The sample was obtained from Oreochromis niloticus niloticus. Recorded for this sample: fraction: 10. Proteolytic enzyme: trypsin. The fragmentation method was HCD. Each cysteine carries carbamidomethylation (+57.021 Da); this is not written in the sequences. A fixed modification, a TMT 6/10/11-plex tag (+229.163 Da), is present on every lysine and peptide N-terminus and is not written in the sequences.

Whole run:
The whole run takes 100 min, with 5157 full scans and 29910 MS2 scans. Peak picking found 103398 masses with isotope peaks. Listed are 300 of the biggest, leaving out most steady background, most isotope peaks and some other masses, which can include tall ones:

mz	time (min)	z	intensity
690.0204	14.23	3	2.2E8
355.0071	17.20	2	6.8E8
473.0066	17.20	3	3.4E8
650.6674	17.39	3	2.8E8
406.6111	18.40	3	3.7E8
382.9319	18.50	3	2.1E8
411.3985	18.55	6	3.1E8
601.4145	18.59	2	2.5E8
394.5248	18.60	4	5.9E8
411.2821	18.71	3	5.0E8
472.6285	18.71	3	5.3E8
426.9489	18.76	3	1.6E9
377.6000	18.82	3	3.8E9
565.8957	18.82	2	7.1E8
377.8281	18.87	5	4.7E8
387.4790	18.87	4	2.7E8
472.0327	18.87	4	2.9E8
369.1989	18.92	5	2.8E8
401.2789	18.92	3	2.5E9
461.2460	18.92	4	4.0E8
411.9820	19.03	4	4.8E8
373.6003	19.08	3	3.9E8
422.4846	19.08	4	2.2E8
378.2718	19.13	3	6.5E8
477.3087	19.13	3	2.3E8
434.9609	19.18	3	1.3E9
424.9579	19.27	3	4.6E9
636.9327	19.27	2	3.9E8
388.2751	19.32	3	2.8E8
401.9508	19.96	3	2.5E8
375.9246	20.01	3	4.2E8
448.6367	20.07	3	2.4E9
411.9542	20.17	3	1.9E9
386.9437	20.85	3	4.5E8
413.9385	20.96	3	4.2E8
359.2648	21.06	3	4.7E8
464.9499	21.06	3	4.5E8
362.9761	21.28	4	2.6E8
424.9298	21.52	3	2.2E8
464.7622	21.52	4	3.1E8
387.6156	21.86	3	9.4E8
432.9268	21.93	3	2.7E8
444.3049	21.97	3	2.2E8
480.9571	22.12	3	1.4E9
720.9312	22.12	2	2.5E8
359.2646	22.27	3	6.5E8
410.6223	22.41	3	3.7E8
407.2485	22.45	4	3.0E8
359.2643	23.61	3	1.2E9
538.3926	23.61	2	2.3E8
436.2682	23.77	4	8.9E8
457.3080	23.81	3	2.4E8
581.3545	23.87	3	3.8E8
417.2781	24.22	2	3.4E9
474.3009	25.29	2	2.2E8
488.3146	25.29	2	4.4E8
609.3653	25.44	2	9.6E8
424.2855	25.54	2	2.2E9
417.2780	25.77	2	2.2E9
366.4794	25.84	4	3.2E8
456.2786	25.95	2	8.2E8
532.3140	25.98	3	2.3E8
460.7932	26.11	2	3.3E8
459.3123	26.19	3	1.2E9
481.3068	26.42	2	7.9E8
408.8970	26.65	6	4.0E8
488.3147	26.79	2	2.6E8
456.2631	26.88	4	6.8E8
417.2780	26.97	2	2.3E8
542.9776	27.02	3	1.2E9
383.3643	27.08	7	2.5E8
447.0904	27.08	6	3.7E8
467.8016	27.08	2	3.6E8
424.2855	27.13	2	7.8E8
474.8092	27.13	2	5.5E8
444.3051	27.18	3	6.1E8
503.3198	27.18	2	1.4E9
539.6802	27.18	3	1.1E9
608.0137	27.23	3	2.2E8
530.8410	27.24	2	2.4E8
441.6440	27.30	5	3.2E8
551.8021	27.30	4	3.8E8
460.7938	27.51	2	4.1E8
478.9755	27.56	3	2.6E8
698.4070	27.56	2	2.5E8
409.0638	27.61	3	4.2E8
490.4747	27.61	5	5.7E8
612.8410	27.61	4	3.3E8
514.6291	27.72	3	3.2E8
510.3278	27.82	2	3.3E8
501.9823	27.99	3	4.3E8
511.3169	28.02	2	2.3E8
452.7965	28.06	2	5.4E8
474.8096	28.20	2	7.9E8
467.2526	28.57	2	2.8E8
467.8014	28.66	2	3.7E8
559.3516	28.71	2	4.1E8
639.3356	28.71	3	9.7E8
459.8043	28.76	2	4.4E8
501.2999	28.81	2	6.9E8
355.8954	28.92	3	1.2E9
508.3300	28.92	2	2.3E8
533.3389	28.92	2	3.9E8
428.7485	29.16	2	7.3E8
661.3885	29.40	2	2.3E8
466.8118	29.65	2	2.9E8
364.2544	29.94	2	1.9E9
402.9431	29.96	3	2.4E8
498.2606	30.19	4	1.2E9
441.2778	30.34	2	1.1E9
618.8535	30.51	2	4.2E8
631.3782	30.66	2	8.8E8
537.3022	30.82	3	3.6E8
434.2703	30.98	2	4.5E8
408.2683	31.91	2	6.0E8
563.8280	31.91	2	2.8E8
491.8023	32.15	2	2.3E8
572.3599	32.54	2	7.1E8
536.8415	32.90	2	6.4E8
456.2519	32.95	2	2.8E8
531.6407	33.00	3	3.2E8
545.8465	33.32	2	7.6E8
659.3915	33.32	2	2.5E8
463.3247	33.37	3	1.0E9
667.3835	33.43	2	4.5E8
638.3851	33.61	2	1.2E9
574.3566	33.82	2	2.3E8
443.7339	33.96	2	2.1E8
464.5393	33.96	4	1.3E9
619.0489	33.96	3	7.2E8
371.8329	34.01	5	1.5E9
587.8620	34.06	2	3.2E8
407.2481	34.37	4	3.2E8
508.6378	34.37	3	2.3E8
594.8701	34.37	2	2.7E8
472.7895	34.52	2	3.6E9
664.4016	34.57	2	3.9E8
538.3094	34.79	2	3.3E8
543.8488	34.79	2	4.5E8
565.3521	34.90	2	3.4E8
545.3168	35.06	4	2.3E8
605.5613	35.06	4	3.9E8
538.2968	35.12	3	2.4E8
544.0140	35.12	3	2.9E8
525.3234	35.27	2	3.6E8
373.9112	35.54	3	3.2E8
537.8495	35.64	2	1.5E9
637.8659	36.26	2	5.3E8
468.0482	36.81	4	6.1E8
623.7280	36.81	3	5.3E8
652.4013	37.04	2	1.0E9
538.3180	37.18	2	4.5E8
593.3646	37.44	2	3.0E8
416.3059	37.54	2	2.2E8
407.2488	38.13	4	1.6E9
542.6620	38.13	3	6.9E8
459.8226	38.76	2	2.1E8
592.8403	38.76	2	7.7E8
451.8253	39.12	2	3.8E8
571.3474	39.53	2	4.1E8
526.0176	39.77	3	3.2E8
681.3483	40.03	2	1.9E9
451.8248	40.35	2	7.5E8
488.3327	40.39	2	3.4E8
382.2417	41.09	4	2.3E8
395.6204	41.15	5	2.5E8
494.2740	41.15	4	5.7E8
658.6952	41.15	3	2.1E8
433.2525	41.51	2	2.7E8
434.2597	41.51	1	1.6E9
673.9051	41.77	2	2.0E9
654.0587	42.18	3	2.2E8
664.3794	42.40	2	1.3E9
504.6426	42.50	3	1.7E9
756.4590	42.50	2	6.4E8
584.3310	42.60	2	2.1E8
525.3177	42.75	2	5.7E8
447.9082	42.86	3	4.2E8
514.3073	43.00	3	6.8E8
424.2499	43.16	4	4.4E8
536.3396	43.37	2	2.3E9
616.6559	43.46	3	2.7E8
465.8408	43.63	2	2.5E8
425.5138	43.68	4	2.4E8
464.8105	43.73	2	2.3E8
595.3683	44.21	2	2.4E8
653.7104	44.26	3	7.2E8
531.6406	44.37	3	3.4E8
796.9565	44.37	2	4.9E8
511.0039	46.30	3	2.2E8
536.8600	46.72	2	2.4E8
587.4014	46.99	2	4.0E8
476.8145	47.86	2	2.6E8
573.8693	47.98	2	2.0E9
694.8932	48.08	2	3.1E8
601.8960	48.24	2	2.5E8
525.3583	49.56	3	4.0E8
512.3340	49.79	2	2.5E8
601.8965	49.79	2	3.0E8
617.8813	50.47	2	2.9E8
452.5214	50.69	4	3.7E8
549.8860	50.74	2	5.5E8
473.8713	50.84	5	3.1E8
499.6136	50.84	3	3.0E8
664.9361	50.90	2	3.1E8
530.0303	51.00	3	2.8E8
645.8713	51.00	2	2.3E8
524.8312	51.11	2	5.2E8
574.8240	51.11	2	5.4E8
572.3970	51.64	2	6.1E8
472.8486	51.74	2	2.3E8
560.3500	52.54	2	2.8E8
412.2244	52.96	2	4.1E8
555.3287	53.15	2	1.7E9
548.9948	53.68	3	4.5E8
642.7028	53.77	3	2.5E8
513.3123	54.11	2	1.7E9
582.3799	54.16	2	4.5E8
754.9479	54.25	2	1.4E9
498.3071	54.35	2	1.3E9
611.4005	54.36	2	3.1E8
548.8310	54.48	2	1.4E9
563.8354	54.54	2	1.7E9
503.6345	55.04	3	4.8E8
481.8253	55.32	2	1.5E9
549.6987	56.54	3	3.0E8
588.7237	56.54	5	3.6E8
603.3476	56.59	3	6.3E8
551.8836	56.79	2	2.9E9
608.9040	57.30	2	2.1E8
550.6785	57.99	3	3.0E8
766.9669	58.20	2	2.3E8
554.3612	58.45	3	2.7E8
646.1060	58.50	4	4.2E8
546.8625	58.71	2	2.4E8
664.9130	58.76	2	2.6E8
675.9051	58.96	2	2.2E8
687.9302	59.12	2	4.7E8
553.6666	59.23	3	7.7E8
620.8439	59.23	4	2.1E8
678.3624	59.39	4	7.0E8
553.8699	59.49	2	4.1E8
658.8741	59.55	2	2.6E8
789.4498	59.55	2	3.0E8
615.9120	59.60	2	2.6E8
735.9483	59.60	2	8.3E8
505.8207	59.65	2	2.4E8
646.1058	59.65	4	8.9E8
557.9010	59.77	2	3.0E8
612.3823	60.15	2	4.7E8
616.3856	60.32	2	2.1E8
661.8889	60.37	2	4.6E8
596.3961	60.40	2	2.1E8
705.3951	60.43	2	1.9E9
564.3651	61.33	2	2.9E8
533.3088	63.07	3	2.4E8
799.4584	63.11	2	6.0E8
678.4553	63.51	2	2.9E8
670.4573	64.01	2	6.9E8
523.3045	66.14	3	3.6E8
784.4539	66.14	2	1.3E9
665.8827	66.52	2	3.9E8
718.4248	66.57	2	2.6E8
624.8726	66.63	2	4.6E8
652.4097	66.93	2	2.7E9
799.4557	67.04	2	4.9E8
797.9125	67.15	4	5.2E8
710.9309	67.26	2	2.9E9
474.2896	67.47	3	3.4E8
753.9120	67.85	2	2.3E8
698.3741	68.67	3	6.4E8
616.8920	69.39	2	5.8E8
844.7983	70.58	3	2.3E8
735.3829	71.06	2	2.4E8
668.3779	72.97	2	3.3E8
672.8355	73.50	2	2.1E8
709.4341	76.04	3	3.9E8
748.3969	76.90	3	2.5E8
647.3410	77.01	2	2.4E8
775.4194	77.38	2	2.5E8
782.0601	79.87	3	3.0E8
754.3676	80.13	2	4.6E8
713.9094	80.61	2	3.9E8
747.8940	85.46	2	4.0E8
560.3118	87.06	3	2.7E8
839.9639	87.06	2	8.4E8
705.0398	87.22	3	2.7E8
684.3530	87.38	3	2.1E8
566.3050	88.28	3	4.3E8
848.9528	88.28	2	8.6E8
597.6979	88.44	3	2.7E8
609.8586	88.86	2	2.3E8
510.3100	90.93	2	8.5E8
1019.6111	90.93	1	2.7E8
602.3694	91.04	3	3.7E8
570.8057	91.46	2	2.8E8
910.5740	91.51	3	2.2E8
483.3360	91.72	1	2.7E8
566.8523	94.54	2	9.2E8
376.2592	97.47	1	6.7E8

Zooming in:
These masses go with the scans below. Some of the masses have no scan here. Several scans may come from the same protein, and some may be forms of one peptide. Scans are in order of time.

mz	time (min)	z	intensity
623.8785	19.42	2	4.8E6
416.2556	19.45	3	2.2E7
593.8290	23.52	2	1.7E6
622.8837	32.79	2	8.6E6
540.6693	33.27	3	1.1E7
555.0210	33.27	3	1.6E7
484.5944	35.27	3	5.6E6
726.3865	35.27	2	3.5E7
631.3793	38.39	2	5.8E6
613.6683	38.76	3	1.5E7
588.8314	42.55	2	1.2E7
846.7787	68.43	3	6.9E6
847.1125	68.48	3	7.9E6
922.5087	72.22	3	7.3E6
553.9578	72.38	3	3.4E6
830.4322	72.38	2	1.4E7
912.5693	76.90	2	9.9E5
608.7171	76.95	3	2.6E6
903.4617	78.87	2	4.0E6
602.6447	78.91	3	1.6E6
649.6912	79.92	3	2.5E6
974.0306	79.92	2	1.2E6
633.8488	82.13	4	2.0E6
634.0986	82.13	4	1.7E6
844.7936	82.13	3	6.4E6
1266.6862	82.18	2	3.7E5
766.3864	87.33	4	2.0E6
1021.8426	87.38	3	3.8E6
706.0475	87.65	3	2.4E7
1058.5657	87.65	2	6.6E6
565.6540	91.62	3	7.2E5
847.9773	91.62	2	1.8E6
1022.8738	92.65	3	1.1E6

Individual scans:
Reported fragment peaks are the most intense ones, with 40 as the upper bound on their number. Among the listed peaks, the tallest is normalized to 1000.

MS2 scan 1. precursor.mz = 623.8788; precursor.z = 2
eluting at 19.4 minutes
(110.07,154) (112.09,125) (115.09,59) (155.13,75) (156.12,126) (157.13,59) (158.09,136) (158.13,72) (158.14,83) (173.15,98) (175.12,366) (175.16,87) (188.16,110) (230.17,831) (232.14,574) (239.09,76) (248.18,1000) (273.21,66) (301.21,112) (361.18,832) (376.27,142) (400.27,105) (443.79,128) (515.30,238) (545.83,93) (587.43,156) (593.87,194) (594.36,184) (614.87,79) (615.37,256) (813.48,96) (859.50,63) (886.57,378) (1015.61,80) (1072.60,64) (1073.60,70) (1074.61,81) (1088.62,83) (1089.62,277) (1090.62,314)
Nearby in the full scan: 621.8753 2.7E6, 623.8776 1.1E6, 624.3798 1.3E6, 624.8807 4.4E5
Proposed peptides:
- KLADEGR, probability 80%
Annotation:
| m/z | ion |
|---|---|
| 112.09 | imm(R-17) |
| 158.09 | y1-17 |
| 175.12 | y1 |
| 230.17 | intact tag |
| 232.14 | y2 |
| 361.18 | y3 |
| 443.79 | b4^2+ |
| 587.43 | b1 |
| 614.87 | p-18^2+ |
| 615.37 | p-17^2+ |
| 886.57 | b4 |
| 1015.61 | b5 |

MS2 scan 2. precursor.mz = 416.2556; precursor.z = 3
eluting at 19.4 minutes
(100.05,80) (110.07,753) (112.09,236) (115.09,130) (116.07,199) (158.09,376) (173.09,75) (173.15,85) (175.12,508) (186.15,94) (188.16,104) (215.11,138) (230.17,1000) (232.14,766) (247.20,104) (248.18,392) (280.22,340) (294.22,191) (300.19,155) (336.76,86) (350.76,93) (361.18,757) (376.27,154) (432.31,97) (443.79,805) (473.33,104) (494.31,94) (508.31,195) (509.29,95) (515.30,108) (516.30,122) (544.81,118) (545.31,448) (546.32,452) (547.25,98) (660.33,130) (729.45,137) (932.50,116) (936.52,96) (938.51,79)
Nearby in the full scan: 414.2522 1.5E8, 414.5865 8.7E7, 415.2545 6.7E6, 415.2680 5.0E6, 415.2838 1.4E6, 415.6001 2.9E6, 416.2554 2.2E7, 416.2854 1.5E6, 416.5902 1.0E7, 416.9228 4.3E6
Proposed peptides:
- KLADEGR, probability 99%
Annotation:
| m/z | ion |
|---|---|
| 112.09 | imm(R-17) |
| 158.09 | y1-17 |
| 175.12 | y1 |
| 215.11 | y2-17 |
| 230.17 | intact tag |
| 232.14 | y2 |
| 294.22 | b1^2+ |
| 350.76 | b2^2+ |
| 361.18 | y3 |
| 443.79 | b4^2+ |
| 508.31 | b5^2+ |
| 547.25 | y5 |
| 660.33 | y6 |

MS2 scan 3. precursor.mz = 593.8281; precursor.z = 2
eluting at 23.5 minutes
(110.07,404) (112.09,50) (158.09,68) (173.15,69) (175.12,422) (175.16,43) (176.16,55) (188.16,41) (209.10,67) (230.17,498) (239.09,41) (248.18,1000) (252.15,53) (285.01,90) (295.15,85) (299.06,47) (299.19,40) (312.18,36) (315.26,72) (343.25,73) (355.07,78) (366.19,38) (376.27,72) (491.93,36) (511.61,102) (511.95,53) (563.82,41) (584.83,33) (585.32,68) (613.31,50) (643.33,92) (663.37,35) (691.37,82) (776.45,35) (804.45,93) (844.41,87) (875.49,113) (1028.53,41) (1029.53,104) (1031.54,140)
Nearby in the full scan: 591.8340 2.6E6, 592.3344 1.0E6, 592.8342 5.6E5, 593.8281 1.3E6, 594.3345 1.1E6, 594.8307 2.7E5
Proposed peptides:
- ISCTIAHR, probability 80%
Annotation:
| m/z | ion |
|---|---|
| 110.07 | imm(H) |
| 112.09 | imm(R-17) |
| 158.09 | y1-17 |
| 175.12 | y1 |
| 230.17 | intact tag |
| 295.15 | y2-17 |
| 312.18 | y2 |
| 315.26 | a1 |
| 343.25 | b1 |
| 366.19 | y3-17 |
| 584.83 | p-18^2+ |
| 585.32 | p-17^2+ |
| 663.37 | a4 |
| 691.37 | b4 |
| 776.45 | a5 |
| 804.45 | b5 |
| 844.41 | y7 |
| 875.49 | b6 |

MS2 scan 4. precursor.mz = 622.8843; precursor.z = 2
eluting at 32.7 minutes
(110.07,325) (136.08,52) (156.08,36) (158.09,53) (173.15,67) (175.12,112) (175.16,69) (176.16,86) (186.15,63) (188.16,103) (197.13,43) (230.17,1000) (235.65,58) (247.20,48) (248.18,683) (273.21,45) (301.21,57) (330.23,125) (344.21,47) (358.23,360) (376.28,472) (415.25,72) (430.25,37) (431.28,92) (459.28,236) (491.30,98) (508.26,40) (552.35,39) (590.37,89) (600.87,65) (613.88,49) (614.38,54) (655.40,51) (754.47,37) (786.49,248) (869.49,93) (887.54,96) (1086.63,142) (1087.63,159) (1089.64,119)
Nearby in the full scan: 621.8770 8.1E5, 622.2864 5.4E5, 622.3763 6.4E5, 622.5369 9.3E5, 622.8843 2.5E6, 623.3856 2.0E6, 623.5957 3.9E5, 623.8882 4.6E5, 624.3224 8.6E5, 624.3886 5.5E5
Proposed peptides:
- QTPVVDK, probability 98%
Annotation:
| m/z | ion |
|---|---|
| 230.17 | intact tag |
| 330.23 | a1 |
| 358.23 | b1 |
| 376.28 | y1 |
| 431.28 | a2 |
| 459.28 | b2 |
| 491.30 | y2 |
| 590.37 | y3 |
| 613.88 | p-18^2+ |
| 614.38 | p-17^2+ |
| 655.40 | b4 |
| 754.47 | b5 |
| 786.49 | y5 |
| 869.49 | b6 |
| 887.54 | y6 |

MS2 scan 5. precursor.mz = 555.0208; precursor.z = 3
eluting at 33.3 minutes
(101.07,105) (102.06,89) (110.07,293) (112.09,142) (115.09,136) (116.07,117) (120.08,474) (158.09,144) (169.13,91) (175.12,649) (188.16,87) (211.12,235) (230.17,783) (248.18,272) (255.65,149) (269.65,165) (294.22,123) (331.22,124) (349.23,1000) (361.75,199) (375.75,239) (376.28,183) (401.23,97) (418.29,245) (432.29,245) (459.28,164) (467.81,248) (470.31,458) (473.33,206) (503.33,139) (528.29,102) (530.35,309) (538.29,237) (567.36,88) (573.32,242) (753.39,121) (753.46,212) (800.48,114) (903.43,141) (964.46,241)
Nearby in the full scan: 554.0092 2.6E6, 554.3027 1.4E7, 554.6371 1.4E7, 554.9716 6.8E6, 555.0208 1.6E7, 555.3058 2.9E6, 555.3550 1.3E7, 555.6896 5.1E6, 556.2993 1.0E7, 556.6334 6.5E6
Proposed peptides:
- KYIAAQGPK, probability 99%
Annotation:
| m/z | ion |
|---|---|
| 101.07 | imm(Q) |
| 230.17 | intact tag |
| 294.22 | b1^2+ |
| 375.75 | b2^2+ |
| 376.28 | y1 |
| 432.29 | b3^2+ |
| 467.81 | b4^2+ |
| 473.33 | y2 |
| 503.33 | b5^2+ |
| 530.35 | y3 |
| 567.36 | b6^2+ |
| 800.48 | y6 |

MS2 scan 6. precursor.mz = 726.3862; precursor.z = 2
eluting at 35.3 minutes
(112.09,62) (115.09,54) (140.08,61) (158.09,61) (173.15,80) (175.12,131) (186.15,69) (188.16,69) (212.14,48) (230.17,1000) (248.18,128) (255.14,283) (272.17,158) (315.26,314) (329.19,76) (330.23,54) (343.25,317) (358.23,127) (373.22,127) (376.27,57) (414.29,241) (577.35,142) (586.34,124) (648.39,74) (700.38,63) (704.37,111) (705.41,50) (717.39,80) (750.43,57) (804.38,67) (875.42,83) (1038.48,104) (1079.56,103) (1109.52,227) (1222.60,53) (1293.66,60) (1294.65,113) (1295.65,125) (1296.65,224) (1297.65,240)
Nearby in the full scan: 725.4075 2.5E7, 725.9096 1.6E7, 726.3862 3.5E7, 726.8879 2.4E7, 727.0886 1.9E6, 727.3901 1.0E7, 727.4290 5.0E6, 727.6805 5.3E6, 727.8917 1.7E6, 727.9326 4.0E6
Proposed peptides:
- IAYAGTSGETPR, probability 99%
Annotation:
| m/z | ion |
|---|---|
| 112.09 | imm(R-17) |
| 158.09 | y1-17 |
| 175.12 | y1 |
| 230.17 | intact tag |
| 255.14 | y2-17 |
| 272.17 | y2 |
| 315.26 | a1 |
| 343.25 | b1 |
| 373.22 | y3 |
| 414.29 | b2 |
| 577.35 | b3 |
| 648.39 | b4 |
| 705.41 | b5 |
| 717.39 | p-18^2+ |
| 804.38 | y8 |
| 875.42 | y9 |
| 1038.48 | y10 |
| 1079.56 | b9 |
| 1109.52 | y11 |

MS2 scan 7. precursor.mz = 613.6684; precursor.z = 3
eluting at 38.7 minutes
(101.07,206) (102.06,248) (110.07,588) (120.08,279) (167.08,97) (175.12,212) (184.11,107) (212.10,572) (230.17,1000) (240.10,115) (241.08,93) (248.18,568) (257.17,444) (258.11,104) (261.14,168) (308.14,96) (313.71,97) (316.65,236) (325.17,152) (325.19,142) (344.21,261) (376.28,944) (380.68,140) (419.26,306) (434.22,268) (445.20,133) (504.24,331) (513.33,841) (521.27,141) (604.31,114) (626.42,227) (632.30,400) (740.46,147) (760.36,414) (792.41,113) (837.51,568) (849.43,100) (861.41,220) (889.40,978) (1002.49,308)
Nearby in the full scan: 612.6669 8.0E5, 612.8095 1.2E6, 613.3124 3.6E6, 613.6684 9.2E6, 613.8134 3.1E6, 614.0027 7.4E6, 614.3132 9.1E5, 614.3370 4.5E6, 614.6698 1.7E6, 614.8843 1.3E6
Proposed peptides:
- NCQQELPNLHK, probability 99%
Annotation:
| m/z | ion |
|---|---|
| 101.07 | imm(Q) |
| 102.06 | imm(E) |
| 110.07 | imm(H) |
| 184.11 | int PN-28 |
| 212.10 | int PN |
| 230.17 | intact tag |
| 240.10 | int QE-18 |
| 257.17 | y2^2+ |
| 258.11 | int QE |
| 313.71 | y3^2+ |
| 325.19 | int LPN |
| 344.21 | b1 |
| 376.28 | y1 |
| 419.26 | y5^2+ |
| 504.24 | b2 |
| 513.33 | y2 |
| 604.31 | a3 |
| 626.42 | y3 |
| 632.30 | b3 |
| 740.46 | y4 |
| 760.36 | b4 |
| 837.51 | y5 |
| 861.41 | a5 |
| 889.40 | b5 |
| 1002.49 | b6 |

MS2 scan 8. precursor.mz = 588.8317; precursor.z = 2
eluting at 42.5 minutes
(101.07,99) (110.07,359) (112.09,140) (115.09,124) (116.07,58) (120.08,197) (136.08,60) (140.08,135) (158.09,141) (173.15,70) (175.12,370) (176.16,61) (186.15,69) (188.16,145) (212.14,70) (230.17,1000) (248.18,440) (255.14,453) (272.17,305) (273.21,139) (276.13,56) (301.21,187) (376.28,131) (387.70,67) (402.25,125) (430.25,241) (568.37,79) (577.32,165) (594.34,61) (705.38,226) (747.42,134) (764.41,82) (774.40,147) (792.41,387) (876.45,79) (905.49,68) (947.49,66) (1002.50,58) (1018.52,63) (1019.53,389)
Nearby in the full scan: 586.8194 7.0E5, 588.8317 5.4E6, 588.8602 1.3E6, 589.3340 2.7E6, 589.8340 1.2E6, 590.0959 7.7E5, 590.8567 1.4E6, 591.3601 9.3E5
Proposed peptides:
- AEFQSIPR, probability 99%
Annotation:
| m/z | ion |
|---|---|
| 101.07 | imm(Q) |
| 112.09 | imm(R-17) |
| 120.08 | imm(F) |
| 158.09 | y1-17 |
| 175.12 | y1 |
| 230.17 | intact tag |
| 255.14 | y2-17 |
| 272.17 | y2 |
| 273.21 | a1 |
| 276.13 | int FQ |
| 301.21 | b1 |
| 402.25 | a2 |
| 430.25 | b2 |
| 577.32 | b3 |
| 705.38 | b4 |
| 747.42 | y6 |
| 764.41 | a5 |
| 774.40 | b5-18 |
| 792.41 | b5 |
| 876.45 | y7 |
| 905.49 | b6 |

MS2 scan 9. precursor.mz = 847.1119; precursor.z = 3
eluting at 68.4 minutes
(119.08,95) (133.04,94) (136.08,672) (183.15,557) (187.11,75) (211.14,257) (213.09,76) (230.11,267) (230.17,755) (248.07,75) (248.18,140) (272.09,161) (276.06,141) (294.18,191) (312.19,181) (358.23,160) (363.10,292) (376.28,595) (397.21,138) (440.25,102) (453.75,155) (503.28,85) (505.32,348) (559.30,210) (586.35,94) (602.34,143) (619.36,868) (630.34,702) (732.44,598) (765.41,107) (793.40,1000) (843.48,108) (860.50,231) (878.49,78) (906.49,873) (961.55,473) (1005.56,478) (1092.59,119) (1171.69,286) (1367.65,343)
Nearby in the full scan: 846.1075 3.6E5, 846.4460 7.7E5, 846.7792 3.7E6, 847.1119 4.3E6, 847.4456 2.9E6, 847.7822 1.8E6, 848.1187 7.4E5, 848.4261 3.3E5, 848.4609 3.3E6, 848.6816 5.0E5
Proposed peptides:
- QSNAYLVSCDPITQLNEK via the M+1 peak, probability 99%
Annotation:
| m/z | ion |
|---|---|
| 133.04 | imm(C(cam)) |
| 136.08 | imm(Y) |
| 183.15 | int PI-28 |
| 187.11 | int VS |
| 211.14 | int PI |
| 213.09 | int DP |
| 230.11 | int TQ |
| 230.17 | intact tag |
| 248.07 | int SC |
| 276.06 | int CD |
| 294.18 | int PIT-18 |
| 312.19 | int PIT |
| 358.23 | b1 |
| 363.10 | int SCD |
| 376.28 | y1 |
| 440.25 | int PITQ |
| 505.32 | y2 |
| 559.30 | b3 |
| 586.35 | y8^2+ |
| 602.34 | a4 |
| 619.36 | y3 |
| 630.34 | b4 |
| 732.44 | y4 |
| 765.41 | a5 |
| 793.40 | b5 |
| 843.48 | y5-17 |
| 860.50 | y5 |
| 878.49 | a6 |
| 906.49 | b6 |
| 961.55 | y6 |
| 1005.56 | b7 |
| 1092.59 | b8 |
| 1171.69 | y8 |
| 1367.65 | b10 |

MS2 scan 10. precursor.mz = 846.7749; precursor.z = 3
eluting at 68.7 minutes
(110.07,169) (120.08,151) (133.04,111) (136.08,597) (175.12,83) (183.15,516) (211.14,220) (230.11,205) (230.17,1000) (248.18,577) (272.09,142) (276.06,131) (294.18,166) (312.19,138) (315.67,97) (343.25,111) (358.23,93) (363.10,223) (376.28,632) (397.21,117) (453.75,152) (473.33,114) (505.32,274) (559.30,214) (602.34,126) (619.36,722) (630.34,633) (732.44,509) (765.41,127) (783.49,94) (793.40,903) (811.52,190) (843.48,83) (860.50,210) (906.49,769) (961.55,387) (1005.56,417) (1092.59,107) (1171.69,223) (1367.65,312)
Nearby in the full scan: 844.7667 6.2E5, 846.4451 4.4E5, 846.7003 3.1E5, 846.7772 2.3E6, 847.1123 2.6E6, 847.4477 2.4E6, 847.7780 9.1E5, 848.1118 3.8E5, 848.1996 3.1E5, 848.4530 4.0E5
Proposed peptides:
- QSNAYLVSCDPITQLNEK, probability 99%
Annotation:
| m/z | ion |
|---|---|
| 133.04 | imm(C(cam)) |
| 136.08 | imm(Y) |
| 183.15 | int PI-28 |
| 211.14 | int PI |
| 230.11 | int TQ |
| 230.17 | intact tag |
| 276.06 | int CD |
| 294.18 | int PIT-18 |
| 312.19 | int PIT |
| 358.23 | b1 |
| 363.10 | int SCD |
| 376.28 | y1 |
| 505.32 | y2 |
| 559.30 | b3 |
| 602.34 | a4 |
| 619.36 | y3 |
| 630.34 | b4 |
| 732.44 | y4 |
| 765.41 | a5 |
| 793.40 | b5 |
| 843.48 | y5-17 |
| 860.50 | y5 |
| 906.49 | b6 |
| 961.55 | y6 |
| 1005.56 | b7 |
| 1092.59 | b8 |
| 1171.69 | y8 |
| 1367.65 | b10 |

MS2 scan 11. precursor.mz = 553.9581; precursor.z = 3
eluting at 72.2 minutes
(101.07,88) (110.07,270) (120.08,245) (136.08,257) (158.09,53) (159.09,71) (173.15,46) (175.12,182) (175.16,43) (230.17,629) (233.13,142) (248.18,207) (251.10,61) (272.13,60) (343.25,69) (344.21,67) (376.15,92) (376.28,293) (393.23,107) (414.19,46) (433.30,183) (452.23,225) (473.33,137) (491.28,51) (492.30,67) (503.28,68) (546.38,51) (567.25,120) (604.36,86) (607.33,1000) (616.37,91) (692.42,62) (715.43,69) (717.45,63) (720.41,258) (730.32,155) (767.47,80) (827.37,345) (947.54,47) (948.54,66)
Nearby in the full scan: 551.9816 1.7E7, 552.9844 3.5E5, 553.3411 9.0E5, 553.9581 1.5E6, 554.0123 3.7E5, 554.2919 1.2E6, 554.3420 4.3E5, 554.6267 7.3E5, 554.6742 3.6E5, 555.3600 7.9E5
Proposed peptides:
- YVDILPYDYNR, probability 99%
Annotation:
| m/z | ion |
|---|---|
| 136.08 | imm(Y) |
| 158.09 | y1-17 |
| 175.12 | y1 |
| 230.17 | intact tag |
| 272.13 | y2-17 |
| 376.15 | int PYD |
| 393.23 | b1 |
| 414.19 | y6^2+ |
| 452.23 | y3 |
| 492.30 | b2 |
| 567.25 | y4 |
| 607.33 | b3 |
| 692.42 | a4 |
| 720.41 | b4 |
| 730.32 | y5 |
| 827.37 | y6 |

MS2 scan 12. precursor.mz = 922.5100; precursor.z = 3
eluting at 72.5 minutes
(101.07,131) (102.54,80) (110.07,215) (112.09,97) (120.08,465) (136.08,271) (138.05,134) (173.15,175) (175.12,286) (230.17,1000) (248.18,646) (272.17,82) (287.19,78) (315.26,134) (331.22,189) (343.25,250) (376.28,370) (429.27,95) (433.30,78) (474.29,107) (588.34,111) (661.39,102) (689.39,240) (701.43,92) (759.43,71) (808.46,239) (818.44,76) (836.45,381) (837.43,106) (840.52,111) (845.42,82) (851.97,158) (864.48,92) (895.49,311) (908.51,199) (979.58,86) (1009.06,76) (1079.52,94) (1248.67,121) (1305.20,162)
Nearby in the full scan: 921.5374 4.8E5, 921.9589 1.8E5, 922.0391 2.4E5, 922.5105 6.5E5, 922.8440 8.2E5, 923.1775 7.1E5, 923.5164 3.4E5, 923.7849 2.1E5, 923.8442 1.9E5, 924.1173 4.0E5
Proposed peptides:
- TISGLRPGITYEGQLISIQNYGR, probability 90%
Annotation:
| m/z | ion |
|---|---|
| 101.07 | imm(Q) |
| 112.09 | imm(R-17) |
| 136.08 | imm(Y) |
| 175.12 | y1 |
| 230.17 | intact tag |
| 331.22 | b1 |
| 429.27 | b6^2+ |
| 701.43 | b5 |
| 759.43 | b12^2+ |
| 837.43 | y7 |
| 840.52 | b6-17 |
| 851.97 | b14^2+ |
| 908.51 | b15^2+ |
| 1248.67 | y11 |

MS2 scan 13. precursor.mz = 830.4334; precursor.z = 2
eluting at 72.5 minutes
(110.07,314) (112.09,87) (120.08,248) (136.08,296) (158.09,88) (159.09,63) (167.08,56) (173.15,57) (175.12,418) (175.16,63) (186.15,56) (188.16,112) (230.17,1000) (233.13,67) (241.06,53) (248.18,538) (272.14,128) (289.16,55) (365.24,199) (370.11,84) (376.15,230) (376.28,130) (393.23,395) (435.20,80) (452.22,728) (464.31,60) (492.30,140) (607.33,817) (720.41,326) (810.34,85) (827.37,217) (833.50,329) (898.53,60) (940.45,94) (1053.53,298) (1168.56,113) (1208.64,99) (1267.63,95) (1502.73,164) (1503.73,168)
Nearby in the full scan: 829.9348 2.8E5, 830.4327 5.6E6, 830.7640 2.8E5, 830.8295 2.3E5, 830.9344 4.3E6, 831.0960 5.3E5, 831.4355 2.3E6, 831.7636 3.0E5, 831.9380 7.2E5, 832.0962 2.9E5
Same neutral mass as scan 11, at another charge and at about the same time. The peaks in common include that scan's b1, b2, b3, b4, y1, y3 and y6.
Proposed peptides:
- YVDILPYDYNR, probability 99%
Annotation:
| m/z | ion |
|---|---|
| 112.09 | imm(R-17) |
| 136.08 | imm(Y) |
| 158.09 | y1-17 |
| 175.12 | y1 |
| 230.17 | intact tag |
| 272.14 | y2-17 |
| 289.16 | y2 |
| 365.24 | a1 |
| 376.15 | int PYD |
| 393.23 | b1 |
| 435.20 | y3-17 |
| 452.22 | y3 |
| 464.31 | a2 |
| 492.30 | b2 |
| 607.33 | b3 |
| 720.41 | b4 |
| 810.34 | y6-17 |
| 827.37 | y6 |
| 833.50 | b5 |
| 940.45 | y7 |
| 1053.53 | y8 |
| 1168.56 | y9 |
| 1208.64 | b8 |
| 1267.63 | y10 |

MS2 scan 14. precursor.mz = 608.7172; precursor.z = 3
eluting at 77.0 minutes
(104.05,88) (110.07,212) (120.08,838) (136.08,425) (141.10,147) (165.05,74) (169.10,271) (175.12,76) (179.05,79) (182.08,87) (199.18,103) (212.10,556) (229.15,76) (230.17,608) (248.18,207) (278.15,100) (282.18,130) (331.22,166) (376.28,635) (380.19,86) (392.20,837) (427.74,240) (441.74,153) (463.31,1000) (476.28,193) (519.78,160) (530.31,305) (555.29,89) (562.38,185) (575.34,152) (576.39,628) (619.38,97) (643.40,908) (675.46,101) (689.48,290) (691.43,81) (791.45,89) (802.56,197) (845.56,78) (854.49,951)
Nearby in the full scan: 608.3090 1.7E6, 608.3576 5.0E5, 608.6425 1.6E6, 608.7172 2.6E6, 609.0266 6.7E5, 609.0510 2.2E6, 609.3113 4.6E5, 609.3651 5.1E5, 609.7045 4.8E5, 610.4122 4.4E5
Proposed peptides:
- QTALPNPALILSK, probability 98%
Annotation:
| m/z | ion |
|---|---|
| 141.10 | int PA-28 |
| 169.10 | int PA |
| 212.10 | int PN |
| 230.17 | intact tag |
| 282.18 | int ALP |
| 376.28 | y1 |
| 380.19 | int PNPA |
| 463.31 | y2 |
| 530.31 | b3 |
| 576.39 | y3 |
| 643.40 | b4 |
| 689.48 | y4 |
| 802.56 | y5 |
| 854.49 | b6 |

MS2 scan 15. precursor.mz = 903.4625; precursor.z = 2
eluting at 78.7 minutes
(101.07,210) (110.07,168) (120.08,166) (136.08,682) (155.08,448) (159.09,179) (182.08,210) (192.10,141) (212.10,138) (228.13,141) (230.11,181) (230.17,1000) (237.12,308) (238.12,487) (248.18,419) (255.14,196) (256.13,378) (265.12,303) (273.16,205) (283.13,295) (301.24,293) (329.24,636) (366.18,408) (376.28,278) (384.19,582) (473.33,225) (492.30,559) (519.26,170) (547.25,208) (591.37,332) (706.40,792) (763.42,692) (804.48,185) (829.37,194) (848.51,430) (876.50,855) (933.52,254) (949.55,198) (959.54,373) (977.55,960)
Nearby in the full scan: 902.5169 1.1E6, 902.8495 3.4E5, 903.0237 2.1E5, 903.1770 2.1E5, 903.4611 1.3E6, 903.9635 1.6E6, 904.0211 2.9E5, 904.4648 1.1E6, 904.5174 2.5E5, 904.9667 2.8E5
Proposed peptides:
- VYVDGLTPGTQYTY, probability 99%
Annotation:
| m/z | ion |
|---|---|
| 101.07 | imm(Q) |
| 136.08 | imm(Y) |
| 155.08 | int PG |
| 182.08 | y1 |
| 212.10 | int TQ-18 |
| 230.11 | int TQ |
| 230.17 | intact tag |
| 238.12 | int TPG-18 |
| 256.13 | int TPG |
| 265.12 | y2-18 |
| 283.13 | y2 |
| 301.24 | a1 |
| 329.24 | b1 |
| 384.19 | int PGTQ |
| 492.30 | b2 |
| 547.25 | int PGTQY |
| 591.37 | b3 |
| 706.40 | b4 |
| 763.42 | b5 |
| 829.37 | y7 |
| 848.51 | a6 |
| 876.50 | b6 |
| 949.55 | a7 |
| 959.54 | b7-18 |
| 977.55 | b7 |

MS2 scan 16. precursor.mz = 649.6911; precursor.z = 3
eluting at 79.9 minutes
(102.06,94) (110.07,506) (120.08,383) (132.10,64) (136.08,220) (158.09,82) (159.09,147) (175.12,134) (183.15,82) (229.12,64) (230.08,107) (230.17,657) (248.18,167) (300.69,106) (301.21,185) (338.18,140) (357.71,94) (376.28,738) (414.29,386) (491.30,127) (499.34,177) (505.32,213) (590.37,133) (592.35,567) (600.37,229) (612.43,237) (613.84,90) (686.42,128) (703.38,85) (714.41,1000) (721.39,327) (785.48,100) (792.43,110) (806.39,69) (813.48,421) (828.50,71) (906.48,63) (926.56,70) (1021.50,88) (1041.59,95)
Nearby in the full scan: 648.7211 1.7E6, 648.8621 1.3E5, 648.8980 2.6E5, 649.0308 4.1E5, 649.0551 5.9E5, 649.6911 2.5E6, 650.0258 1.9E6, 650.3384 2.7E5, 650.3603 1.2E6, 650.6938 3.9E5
Proposed peptides:
- ALWNVLDNAESEK, probability 99%
Annotation:
| m/z | ion |
|---|---|
| 102.06 | imm(E) |
| 159.09 | imm(W) |
| 229.12 | int LD |
| 230.08 | int DN |
| 230.17 | intact tag |
| 301.21 | b1 |
| 376.28 | y1 |
| 414.29 | b2 |
| 505.32 | y2 |
| 592.35 | y3 |
| 600.37 | b3 |
| 686.42 | a4 |
| 703.38 | y4-18 |
| 714.41 | b4 |
| 721.39 | y4 |
| 785.48 | a5 |
| 792.43 | y5 |
| 813.48 | b5 |
| 906.48 | y6 |
| 926.56 | b6 |
| 1021.50 | y7 |
| 1041.59 | b7 |

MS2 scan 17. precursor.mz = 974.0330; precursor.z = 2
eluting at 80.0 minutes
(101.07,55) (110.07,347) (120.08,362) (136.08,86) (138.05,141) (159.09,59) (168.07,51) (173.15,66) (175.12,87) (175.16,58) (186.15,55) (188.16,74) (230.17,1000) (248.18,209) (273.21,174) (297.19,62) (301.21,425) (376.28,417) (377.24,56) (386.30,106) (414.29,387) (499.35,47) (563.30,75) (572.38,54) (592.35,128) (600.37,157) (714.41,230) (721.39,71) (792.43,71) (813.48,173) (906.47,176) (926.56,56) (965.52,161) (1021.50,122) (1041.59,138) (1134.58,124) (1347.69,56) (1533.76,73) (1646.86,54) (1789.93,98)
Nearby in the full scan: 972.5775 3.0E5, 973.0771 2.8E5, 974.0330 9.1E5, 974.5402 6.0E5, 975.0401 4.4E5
The same neutral mass as scan 16, at another charge and at about the same time. Recurring here: scan 16's b6, b7, y1, y3, y4, y5, y6 and y7.
Proposed peptides:
- ALWNVLDNAESEK, probability 99%
Annotation:
| m/z | ion |
|---|---|
| 159.09 | imm(W) |
| 230.17 | intact tag |
| 273.21 | a1 |
| 301.21 | b1 |
| 376.28 | y1 |
| 386.30 | a2 |
| 414.29 | b2 |
| 572.38 | a3 |
| 592.35 | y3 |
| 600.37 | b3 |
| 714.41 | b4 |
| 721.39 | y4 |
| 792.43 | y5 |
| 813.48 | b5 |
| 906.47 | y6 |
| 926.56 | b6 |
| 965.52 | p-17^2+ |
| 1021.50 | y7 |
| 1041.59 | b7 |
| 1134.58 | y8 |
| 1347.69 | y10 |
| 1533.76 | y11 |
| 1646.86 | y12 |

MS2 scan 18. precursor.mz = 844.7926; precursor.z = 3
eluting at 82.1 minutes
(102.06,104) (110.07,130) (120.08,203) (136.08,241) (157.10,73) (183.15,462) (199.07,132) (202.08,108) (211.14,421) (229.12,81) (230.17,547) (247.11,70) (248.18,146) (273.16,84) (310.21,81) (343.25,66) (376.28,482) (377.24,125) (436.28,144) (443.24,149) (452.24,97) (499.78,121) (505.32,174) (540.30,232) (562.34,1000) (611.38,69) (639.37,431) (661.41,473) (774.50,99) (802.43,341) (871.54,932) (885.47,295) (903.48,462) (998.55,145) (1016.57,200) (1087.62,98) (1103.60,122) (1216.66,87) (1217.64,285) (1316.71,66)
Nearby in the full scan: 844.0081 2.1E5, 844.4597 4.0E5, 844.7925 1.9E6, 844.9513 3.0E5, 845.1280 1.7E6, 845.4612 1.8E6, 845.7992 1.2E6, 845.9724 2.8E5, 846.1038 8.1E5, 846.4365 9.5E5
Proposed peptides:
- FYVYTISGGVESEPLVGEK, probability 99%
Annotation:
| m/z | ion |
|---|---|
| 102.06 | imm(E) |
| 120.08 | imm(F) |
| 136.08 | imm(Y) |
| 157.10 | int GV |
| 183.15 | int PL-28 |
| 202.08 | int SGG |
| 211.14 | int PL |
| 229.12 | int VE |
| 230.17 | intact tag |
| 310.21 | int PLV |
| 376.28 | y1 |
| 377.24 | b1 |
| 436.28 | y6^2+ |
| 505.32 | y2 |
| 540.30 | b2 |
| 562.34 | y3 |
| 611.38 | a3 |
| 639.37 | b3 |
| 661.41 | y4 |
| 774.50 | y5 |
| 802.43 | b4 |
| 871.54 | y6 |
| 885.47 | b5-18 |
| 903.48 | b5 |
| 998.55 | b6-18 |
| 1016.57 | b6 |
| 1087.62 | y8 |
| 1103.60 | b7 |
| 1216.66 | y9 |
| 1217.64 | b9 |
| 1316.71 | b10 |

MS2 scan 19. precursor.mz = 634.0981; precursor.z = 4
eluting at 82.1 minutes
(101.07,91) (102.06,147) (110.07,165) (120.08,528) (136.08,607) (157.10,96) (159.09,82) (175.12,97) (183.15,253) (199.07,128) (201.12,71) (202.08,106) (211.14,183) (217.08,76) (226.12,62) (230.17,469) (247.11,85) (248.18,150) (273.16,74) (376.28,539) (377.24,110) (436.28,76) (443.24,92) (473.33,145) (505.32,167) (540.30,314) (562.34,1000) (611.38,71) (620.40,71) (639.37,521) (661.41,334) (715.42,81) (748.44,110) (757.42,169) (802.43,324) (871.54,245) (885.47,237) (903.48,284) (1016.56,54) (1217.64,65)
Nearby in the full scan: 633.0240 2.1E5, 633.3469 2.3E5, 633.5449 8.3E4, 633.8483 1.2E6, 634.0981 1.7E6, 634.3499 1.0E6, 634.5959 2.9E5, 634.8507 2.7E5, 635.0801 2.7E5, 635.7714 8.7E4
Proposed peptides:
- FYVYTISGGVESEPLVGEK via the M+1 peak, probability 99%
Annotation:
| m/z | ion |
|---|---|
| 102.06 | imm(E) |
| 120.08 | imm(F) |
| 136.08 | imm(Y) |
| 157.10 | int GV |
| 183.15 | int PL-28 |
| 199.07 | int ES-18 |
| 201.12 | int IS |
| 202.08 | int SGG |
| 211.14 | int PL |
| 217.08 | int ES |
| 230.17 | intact tag |
| 376.28 | y1 |
| 377.24 | b1 |
| 436.28 | y6^2+ |
| 505.32 | y2 |
| 540.30 | b2 |
| 562.34 | y3 |
| 611.38 | a3 |
| 639.37 | b3 |
| 661.41 | y4 |
| 802.43 | b4 |
| 871.54 | y6 |
| 885.47 | b5-18 |
| 903.48 | b5 |
| 1016.56 | b6 |
| 1217.64 | b9 |

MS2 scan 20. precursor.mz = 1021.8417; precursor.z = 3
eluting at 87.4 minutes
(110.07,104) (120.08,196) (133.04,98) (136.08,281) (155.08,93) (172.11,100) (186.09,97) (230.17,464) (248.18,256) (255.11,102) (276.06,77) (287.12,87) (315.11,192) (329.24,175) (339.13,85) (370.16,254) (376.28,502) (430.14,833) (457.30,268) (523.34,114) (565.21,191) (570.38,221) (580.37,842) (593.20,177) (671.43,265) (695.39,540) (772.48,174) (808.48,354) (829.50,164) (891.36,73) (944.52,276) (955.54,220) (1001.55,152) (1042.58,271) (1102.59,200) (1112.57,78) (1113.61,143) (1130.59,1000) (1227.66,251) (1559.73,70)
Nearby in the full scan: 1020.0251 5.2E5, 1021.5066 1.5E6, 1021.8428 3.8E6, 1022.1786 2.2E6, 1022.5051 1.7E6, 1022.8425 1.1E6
Proposed peptides:
- VQLTTGN(deam)GEPGCDYINASFIDGFK via the M+1 peak, probability 90%
Annotation:
| m/z | ion |
|---|---|
| 120.08 | imm(F) |
| 133.04 | imm(C(cam)) |
| 136.08 | imm(Y) |
| 155.08 | int PG |
| 186.09 | int NA |
| 230.17 | intact tag |
| 276.06 | int CD |
| 315.11 | int PGC |
| 329.24 | b1 |
| 376.28 | y1 |
| 430.14 | int PGCD |
| 457.30 | b2 |
| 523.34 | y2 |
| 570.38 | b3 |
| 580.37 | y3 |
| 593.20 | int PGCDY |
| 671.43 | b4 |
| 695.39 | y4 |
| 772.48 | b5 |
| 808.48 | y5 |
| 829.50 | b6 |
| 944.52 | b7 |
| 955.54 | y6 |
| 1001.55 | b8 |
| 1042.58 | y7 |
| 1102.59 | a9 |
| 1112.57 | b9-18 |
| 1113.61 | y8 |
| 1130.59 | b9 |
| 1559.73 | b13 |

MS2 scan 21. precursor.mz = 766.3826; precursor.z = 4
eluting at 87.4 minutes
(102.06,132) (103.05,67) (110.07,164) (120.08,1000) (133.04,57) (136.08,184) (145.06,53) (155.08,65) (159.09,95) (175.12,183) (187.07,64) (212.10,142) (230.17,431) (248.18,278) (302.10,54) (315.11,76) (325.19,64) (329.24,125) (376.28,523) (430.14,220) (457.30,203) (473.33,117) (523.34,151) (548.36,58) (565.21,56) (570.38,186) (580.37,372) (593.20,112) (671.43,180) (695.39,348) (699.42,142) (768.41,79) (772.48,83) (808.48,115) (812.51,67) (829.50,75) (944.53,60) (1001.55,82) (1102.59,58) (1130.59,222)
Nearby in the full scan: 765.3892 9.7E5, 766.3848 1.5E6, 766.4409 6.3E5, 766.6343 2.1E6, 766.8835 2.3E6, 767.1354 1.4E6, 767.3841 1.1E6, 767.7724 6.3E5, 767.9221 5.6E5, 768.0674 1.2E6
Proposed peptides:
- VQLTTGN(deam)GEPGCDYINASFIDGFK, probability 99%
Annotation:
| m/z | ion |
|---|---|
| 102.06 | imm(E) |
| 120.08 | imm(F) |
| 133.04 | imm(C(cam)) |
| 136.08 | imm(Y) |
| 155.08 | int PG |
| 187.07 | int GE |
| 230.17 | intact tag |
| 302.10 | int N(deam)GE |
| 315.11 | int PGC |
| 329.24 | b1 |
| 376.28 | y1 |
| 430.14 | int PGCD |
| 457.30 | b2 |
| 523.34 | y2 |
| 570.38 | b3 |
| 580.37 | y3 |
| 593.20 | int PGCDY |
| 671.43 | b4 |
| 695.39 | y4 |
| 772.48 | b5 |
| 808.48 | y5 |
| 829.50 | b6 |
| 944.53 | b7 |
| 1001.55 | b8 |
| 1102.59 | a9 |
| 1130.59 | b9 |

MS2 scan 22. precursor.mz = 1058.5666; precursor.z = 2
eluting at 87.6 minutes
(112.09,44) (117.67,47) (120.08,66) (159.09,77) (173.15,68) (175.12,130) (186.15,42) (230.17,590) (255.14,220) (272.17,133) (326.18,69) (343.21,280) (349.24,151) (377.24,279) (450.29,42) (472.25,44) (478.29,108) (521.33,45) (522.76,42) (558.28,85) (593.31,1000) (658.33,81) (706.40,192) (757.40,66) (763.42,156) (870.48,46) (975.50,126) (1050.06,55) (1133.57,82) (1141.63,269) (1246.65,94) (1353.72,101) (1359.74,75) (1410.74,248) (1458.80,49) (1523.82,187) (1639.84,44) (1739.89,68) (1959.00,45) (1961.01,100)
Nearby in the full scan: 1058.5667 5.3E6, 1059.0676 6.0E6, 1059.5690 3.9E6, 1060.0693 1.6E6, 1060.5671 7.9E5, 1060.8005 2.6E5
Proposed peptides:
- FTDIGPDSALIVWEAPR, probability 99%
Annotation:
| m/z | ion |
|---|---|
| 112.09 | imm(R-17) |
| 120.08 | imm(F) |
| 159.09 | imm(W) |
| 175.12 | y1 |
| 230.17 | intact tag |
| 255.14 | y2-17 |
| 272.17 | y2 |
| 326.18 | y3-17 |
| 343.21 | y3 |
| 349.24 | a1 |
| 377.24 | b1 |
| 450.29 | a2 |
| 472.25 | y4 |
| 478.29 | b2 |
| 593.31 | b3 |
| 658.33 | y5 |
| 706.40 | b4 |
| 757.40 | y6 |
| 763.42 | b5 |
| 870.48 | y7 |
| 975.50 | b7 |
| 1050.06 | p-17^2+ |
| 1133.57 | b9 |
| 1141.63 | y10 |
| 1246.65 | b10 |
| 1353.72 | y12 |
| 1359.74 | b11 |
| 1410.74 | y13 |
| 1458.80 | b12 |
| 1523.82 | y14 |
| 1739.89 | y16 |

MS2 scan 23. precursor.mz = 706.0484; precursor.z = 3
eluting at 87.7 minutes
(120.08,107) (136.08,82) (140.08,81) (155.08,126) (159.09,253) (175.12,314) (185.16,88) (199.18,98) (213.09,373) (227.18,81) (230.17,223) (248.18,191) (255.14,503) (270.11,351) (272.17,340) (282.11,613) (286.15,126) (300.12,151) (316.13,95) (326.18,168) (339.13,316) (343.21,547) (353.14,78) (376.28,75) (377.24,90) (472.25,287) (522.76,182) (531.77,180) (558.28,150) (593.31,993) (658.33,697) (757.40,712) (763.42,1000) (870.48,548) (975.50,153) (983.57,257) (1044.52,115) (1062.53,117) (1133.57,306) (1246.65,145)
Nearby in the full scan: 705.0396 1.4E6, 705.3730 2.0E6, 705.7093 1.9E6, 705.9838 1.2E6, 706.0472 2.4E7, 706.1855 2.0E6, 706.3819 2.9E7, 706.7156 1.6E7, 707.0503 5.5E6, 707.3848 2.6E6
Same neutral mass as scan 22, at another charge and at about the same time. Shared peaks include that scan's b10, y1, y2, y3, y4, y5, y6 and y7.
Proposed peptides:
- FTDIGPDSALIVWEAPR, probability 99%
Annotation:
| m/z | ion |
|---|---|
| 120.08 | imm(F) |
| 155.08 | int GP |
| 159.09 | imm(W) |
| 175.12 | y1 |
| 199.18 | int LI-28 |
| 213.09 | int PD |
| 227.18 | int LI |
| 230.17 | intact tag |
| 255.14 | y2-17 |
| 270.11 | int GPD |
| 272.17 | y2 |
| 282.11 | int PDS-18 |
| 286.15 | int VW |
| 300.12 | int PDS |
| 316.13 | int WE |
| 326.18 | y3-17 |
| 343.21 | y3 |
| 377.24 | b1 |
| 472.25 | y4 |
| 593.31 | b3 |
| 658.33 | y5 |
| 757.40 | y6 |
| 763.42 | b5 |
| 870.48 | y7 |
| 975.50 | b7 |
| 983.57 | y8 |
| 1044.52 | b8-18 |
| 1062.53 | b8 |
| 1133.57 | b9 |
| 1246.65 | b10 |

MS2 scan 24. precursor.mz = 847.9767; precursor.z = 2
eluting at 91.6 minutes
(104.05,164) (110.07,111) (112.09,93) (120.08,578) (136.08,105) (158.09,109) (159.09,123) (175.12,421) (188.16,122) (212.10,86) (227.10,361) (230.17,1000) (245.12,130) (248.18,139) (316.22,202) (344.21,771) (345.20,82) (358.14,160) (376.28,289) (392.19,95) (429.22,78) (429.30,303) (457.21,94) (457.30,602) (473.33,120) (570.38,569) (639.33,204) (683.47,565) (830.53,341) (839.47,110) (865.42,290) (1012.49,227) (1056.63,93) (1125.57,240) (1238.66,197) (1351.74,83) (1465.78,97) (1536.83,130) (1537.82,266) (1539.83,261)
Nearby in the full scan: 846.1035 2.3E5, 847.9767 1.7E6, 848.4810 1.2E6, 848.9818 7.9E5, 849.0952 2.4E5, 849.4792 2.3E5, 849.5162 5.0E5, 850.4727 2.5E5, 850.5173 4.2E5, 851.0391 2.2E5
Proposed peptides:
- NLLLFPEMVFSR, probability 99%
Annotation:
| m/z | ion |
|---|---|
| 104.05 | imm(M) |
| 112.09 | imm(R-17) |
| 120.08 | imm(F) |
| 158.09 | y1-17 |
| 175.12 | y1 |
| 227.10 | int PE |
| 230.17 | intact tag |
| 245.12 | y2-17 |
| 316.22 | a1 |
| 344.21 | b1 |
| 358.14 | int PEM |
| 392.19 | y3-17 |
| 429.30 | a2 |
| 457.21 | int PEMV |
| 457.30 | b2 |
| 570.38 | b3 |
| 639.33 | y5 |
| 683.47 | b4 |
| 830.53 | b5 |
| 839.47 | p-17^2+ |
| 865.42 | y7 |
| 1012.49 | y8 |
| 1056.63 | b7 |
| 1125.57 | y9 |
| 1238.66 | y10 |
| 1351.74 | y11 |

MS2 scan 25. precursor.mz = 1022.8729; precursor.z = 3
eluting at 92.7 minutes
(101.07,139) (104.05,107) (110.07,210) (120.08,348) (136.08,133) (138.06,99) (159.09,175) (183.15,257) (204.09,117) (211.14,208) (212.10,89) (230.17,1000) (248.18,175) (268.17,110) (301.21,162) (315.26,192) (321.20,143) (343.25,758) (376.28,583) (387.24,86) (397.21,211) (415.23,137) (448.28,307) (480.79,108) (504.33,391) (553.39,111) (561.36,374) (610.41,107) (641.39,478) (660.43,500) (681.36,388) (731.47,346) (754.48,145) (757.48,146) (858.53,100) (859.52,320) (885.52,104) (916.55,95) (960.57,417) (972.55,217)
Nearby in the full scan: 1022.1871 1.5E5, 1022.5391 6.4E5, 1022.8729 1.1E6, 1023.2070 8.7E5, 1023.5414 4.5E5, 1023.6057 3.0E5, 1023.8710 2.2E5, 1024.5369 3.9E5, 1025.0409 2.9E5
Proposed peptides:
- AFIVAQTPLADTMGDFWSMIHQK via the M+1 peak, probability 99%
Annotation:
| m/z | ion |
|---|---|
| 101.07 | imm(Q) |
| 104.05 | imm(M) |
| 110.07 | imm(H) |
| 120.08 | imm(F) |
| 159.09 | imm(W) |
| 183.15 | int PL-28 |
| 211.14 | int PL |
| 230.17 | intact tag |
| 301.21 | b1 |
| 321.20 | y3^2+ |
| 376.28 | y1 |
| 397.21 | int PLAD |
| 448.28 | b2 |
| 504.33 | y2 |
| 561.36 | b3 |
| 641.39 | y3 |
| 660.43 | b4 |
| 731.47 | b5 |
| 754.48 | y4 |
| 859.52 | b6 |
| 885.52 | y5 |
| 960.57 | b7 |
| 972.55 | y6 |

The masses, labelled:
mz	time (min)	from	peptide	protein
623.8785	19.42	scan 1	KLADEGR (uncertain)	ptprc, if the peptide is right
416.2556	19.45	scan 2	KLADEGR	ptprc
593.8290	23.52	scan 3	ISCTIAHR (uncertain)	FN1, if the peptide is right
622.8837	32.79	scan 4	QTPVVDK	NDUFB10
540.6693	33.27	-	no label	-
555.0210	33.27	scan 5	KYIAAQGPK	ptprc
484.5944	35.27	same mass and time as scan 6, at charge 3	IAYAGTSGETPR	FN1
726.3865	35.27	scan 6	IAYAGTSGETPR	FN1
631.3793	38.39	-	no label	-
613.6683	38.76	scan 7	NCQQELPNLHK	ptprc
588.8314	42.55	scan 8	AEFQSIPR	ptprc
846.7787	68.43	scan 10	QSNAYLVSCDPITQLNEK	FN1
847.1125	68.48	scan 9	QSNAYLVSCDPITQLNEK via the M+1 peak	FN1
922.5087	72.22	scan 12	TISGLRPGITYEGQLISIQNYGR	FN1
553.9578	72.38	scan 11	YVDILPYDYNR	ptprc
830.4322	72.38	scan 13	YVDILPYDYNR	ptprc
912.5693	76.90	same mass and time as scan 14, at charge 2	QTALPNPALILSK	NDUFB10
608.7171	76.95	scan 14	QTALPNPALILSK	NDUFB10
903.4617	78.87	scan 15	VYVDGLTPGTQYTY	FN1
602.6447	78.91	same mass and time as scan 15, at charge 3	VYVDGLTPGTQYTY	FN1
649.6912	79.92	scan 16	ALWNVLDNAESEK	ptprc
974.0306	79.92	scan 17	ALWNVLDNAESEK	ptprc
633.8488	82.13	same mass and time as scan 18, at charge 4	FYVYTISGGVESEPLVGEK	FN1
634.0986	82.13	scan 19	FYVYTISGGVESEPLVGEK via the M+1 peak	FN1
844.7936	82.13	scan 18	FYVYTISGGVESEPLVGEK	FN1
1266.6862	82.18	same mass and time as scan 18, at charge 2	FYVYTISGGVESEPLVGEK	FN1
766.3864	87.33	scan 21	VQLTTGN(deam)GEPGCDYINASFIDGFK	ptprc
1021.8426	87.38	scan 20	VQLTTGN(deam)GEPGCDYINASFIDGFK via the M+1 peak	ptprc
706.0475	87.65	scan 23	FTDIGPDSALIVWEAPR	FN1
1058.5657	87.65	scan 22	FTDIGPDSALIVWEAPR	FN1
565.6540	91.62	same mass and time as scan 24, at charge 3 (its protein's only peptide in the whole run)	NLLLFPEMVFSR	DERL1 (rests on one peptide)
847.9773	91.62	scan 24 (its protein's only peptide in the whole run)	NLLLFPEMVFSR	DERL1 (rests on one peptide)
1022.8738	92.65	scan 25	AFIVAQTPLADTMGDFWSMIHQK via the M+1 peak	ptprc

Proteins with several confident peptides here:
- Scans 2, 5, 7, 8, 11, 13, 16, 17, 20, 21 and 25: 8 peptides of Receptor-type tyrosine-protein phosphatase C (ptprc, I3JV28). These scans cover residues 469-479, 706-712, 716-723, 744-778, 782-790, 1094-1116 and 1236-1248 of its 1377 residues. Scan 1 may belong here too.
- Scans 4 and 14: 2 peptides of NADH dehydrogenase [ubiquinone] 1 beta subcomplex subunit 10 (NDUFB10, I3KKS0). These scans cover residues 16-35 of its 171 residues.
- Scans 6, 9, 10, 12, 15, 18, 19, 22 and 23: 6 peptides of Fibronectin (FN1, A0A669EPQ0). These scans cover residues 656-678, 962-980, 992-1008, 1124-1137, 1558-1569 and 2197-2214 of its 2401 residues. Scan 3 may belong here too.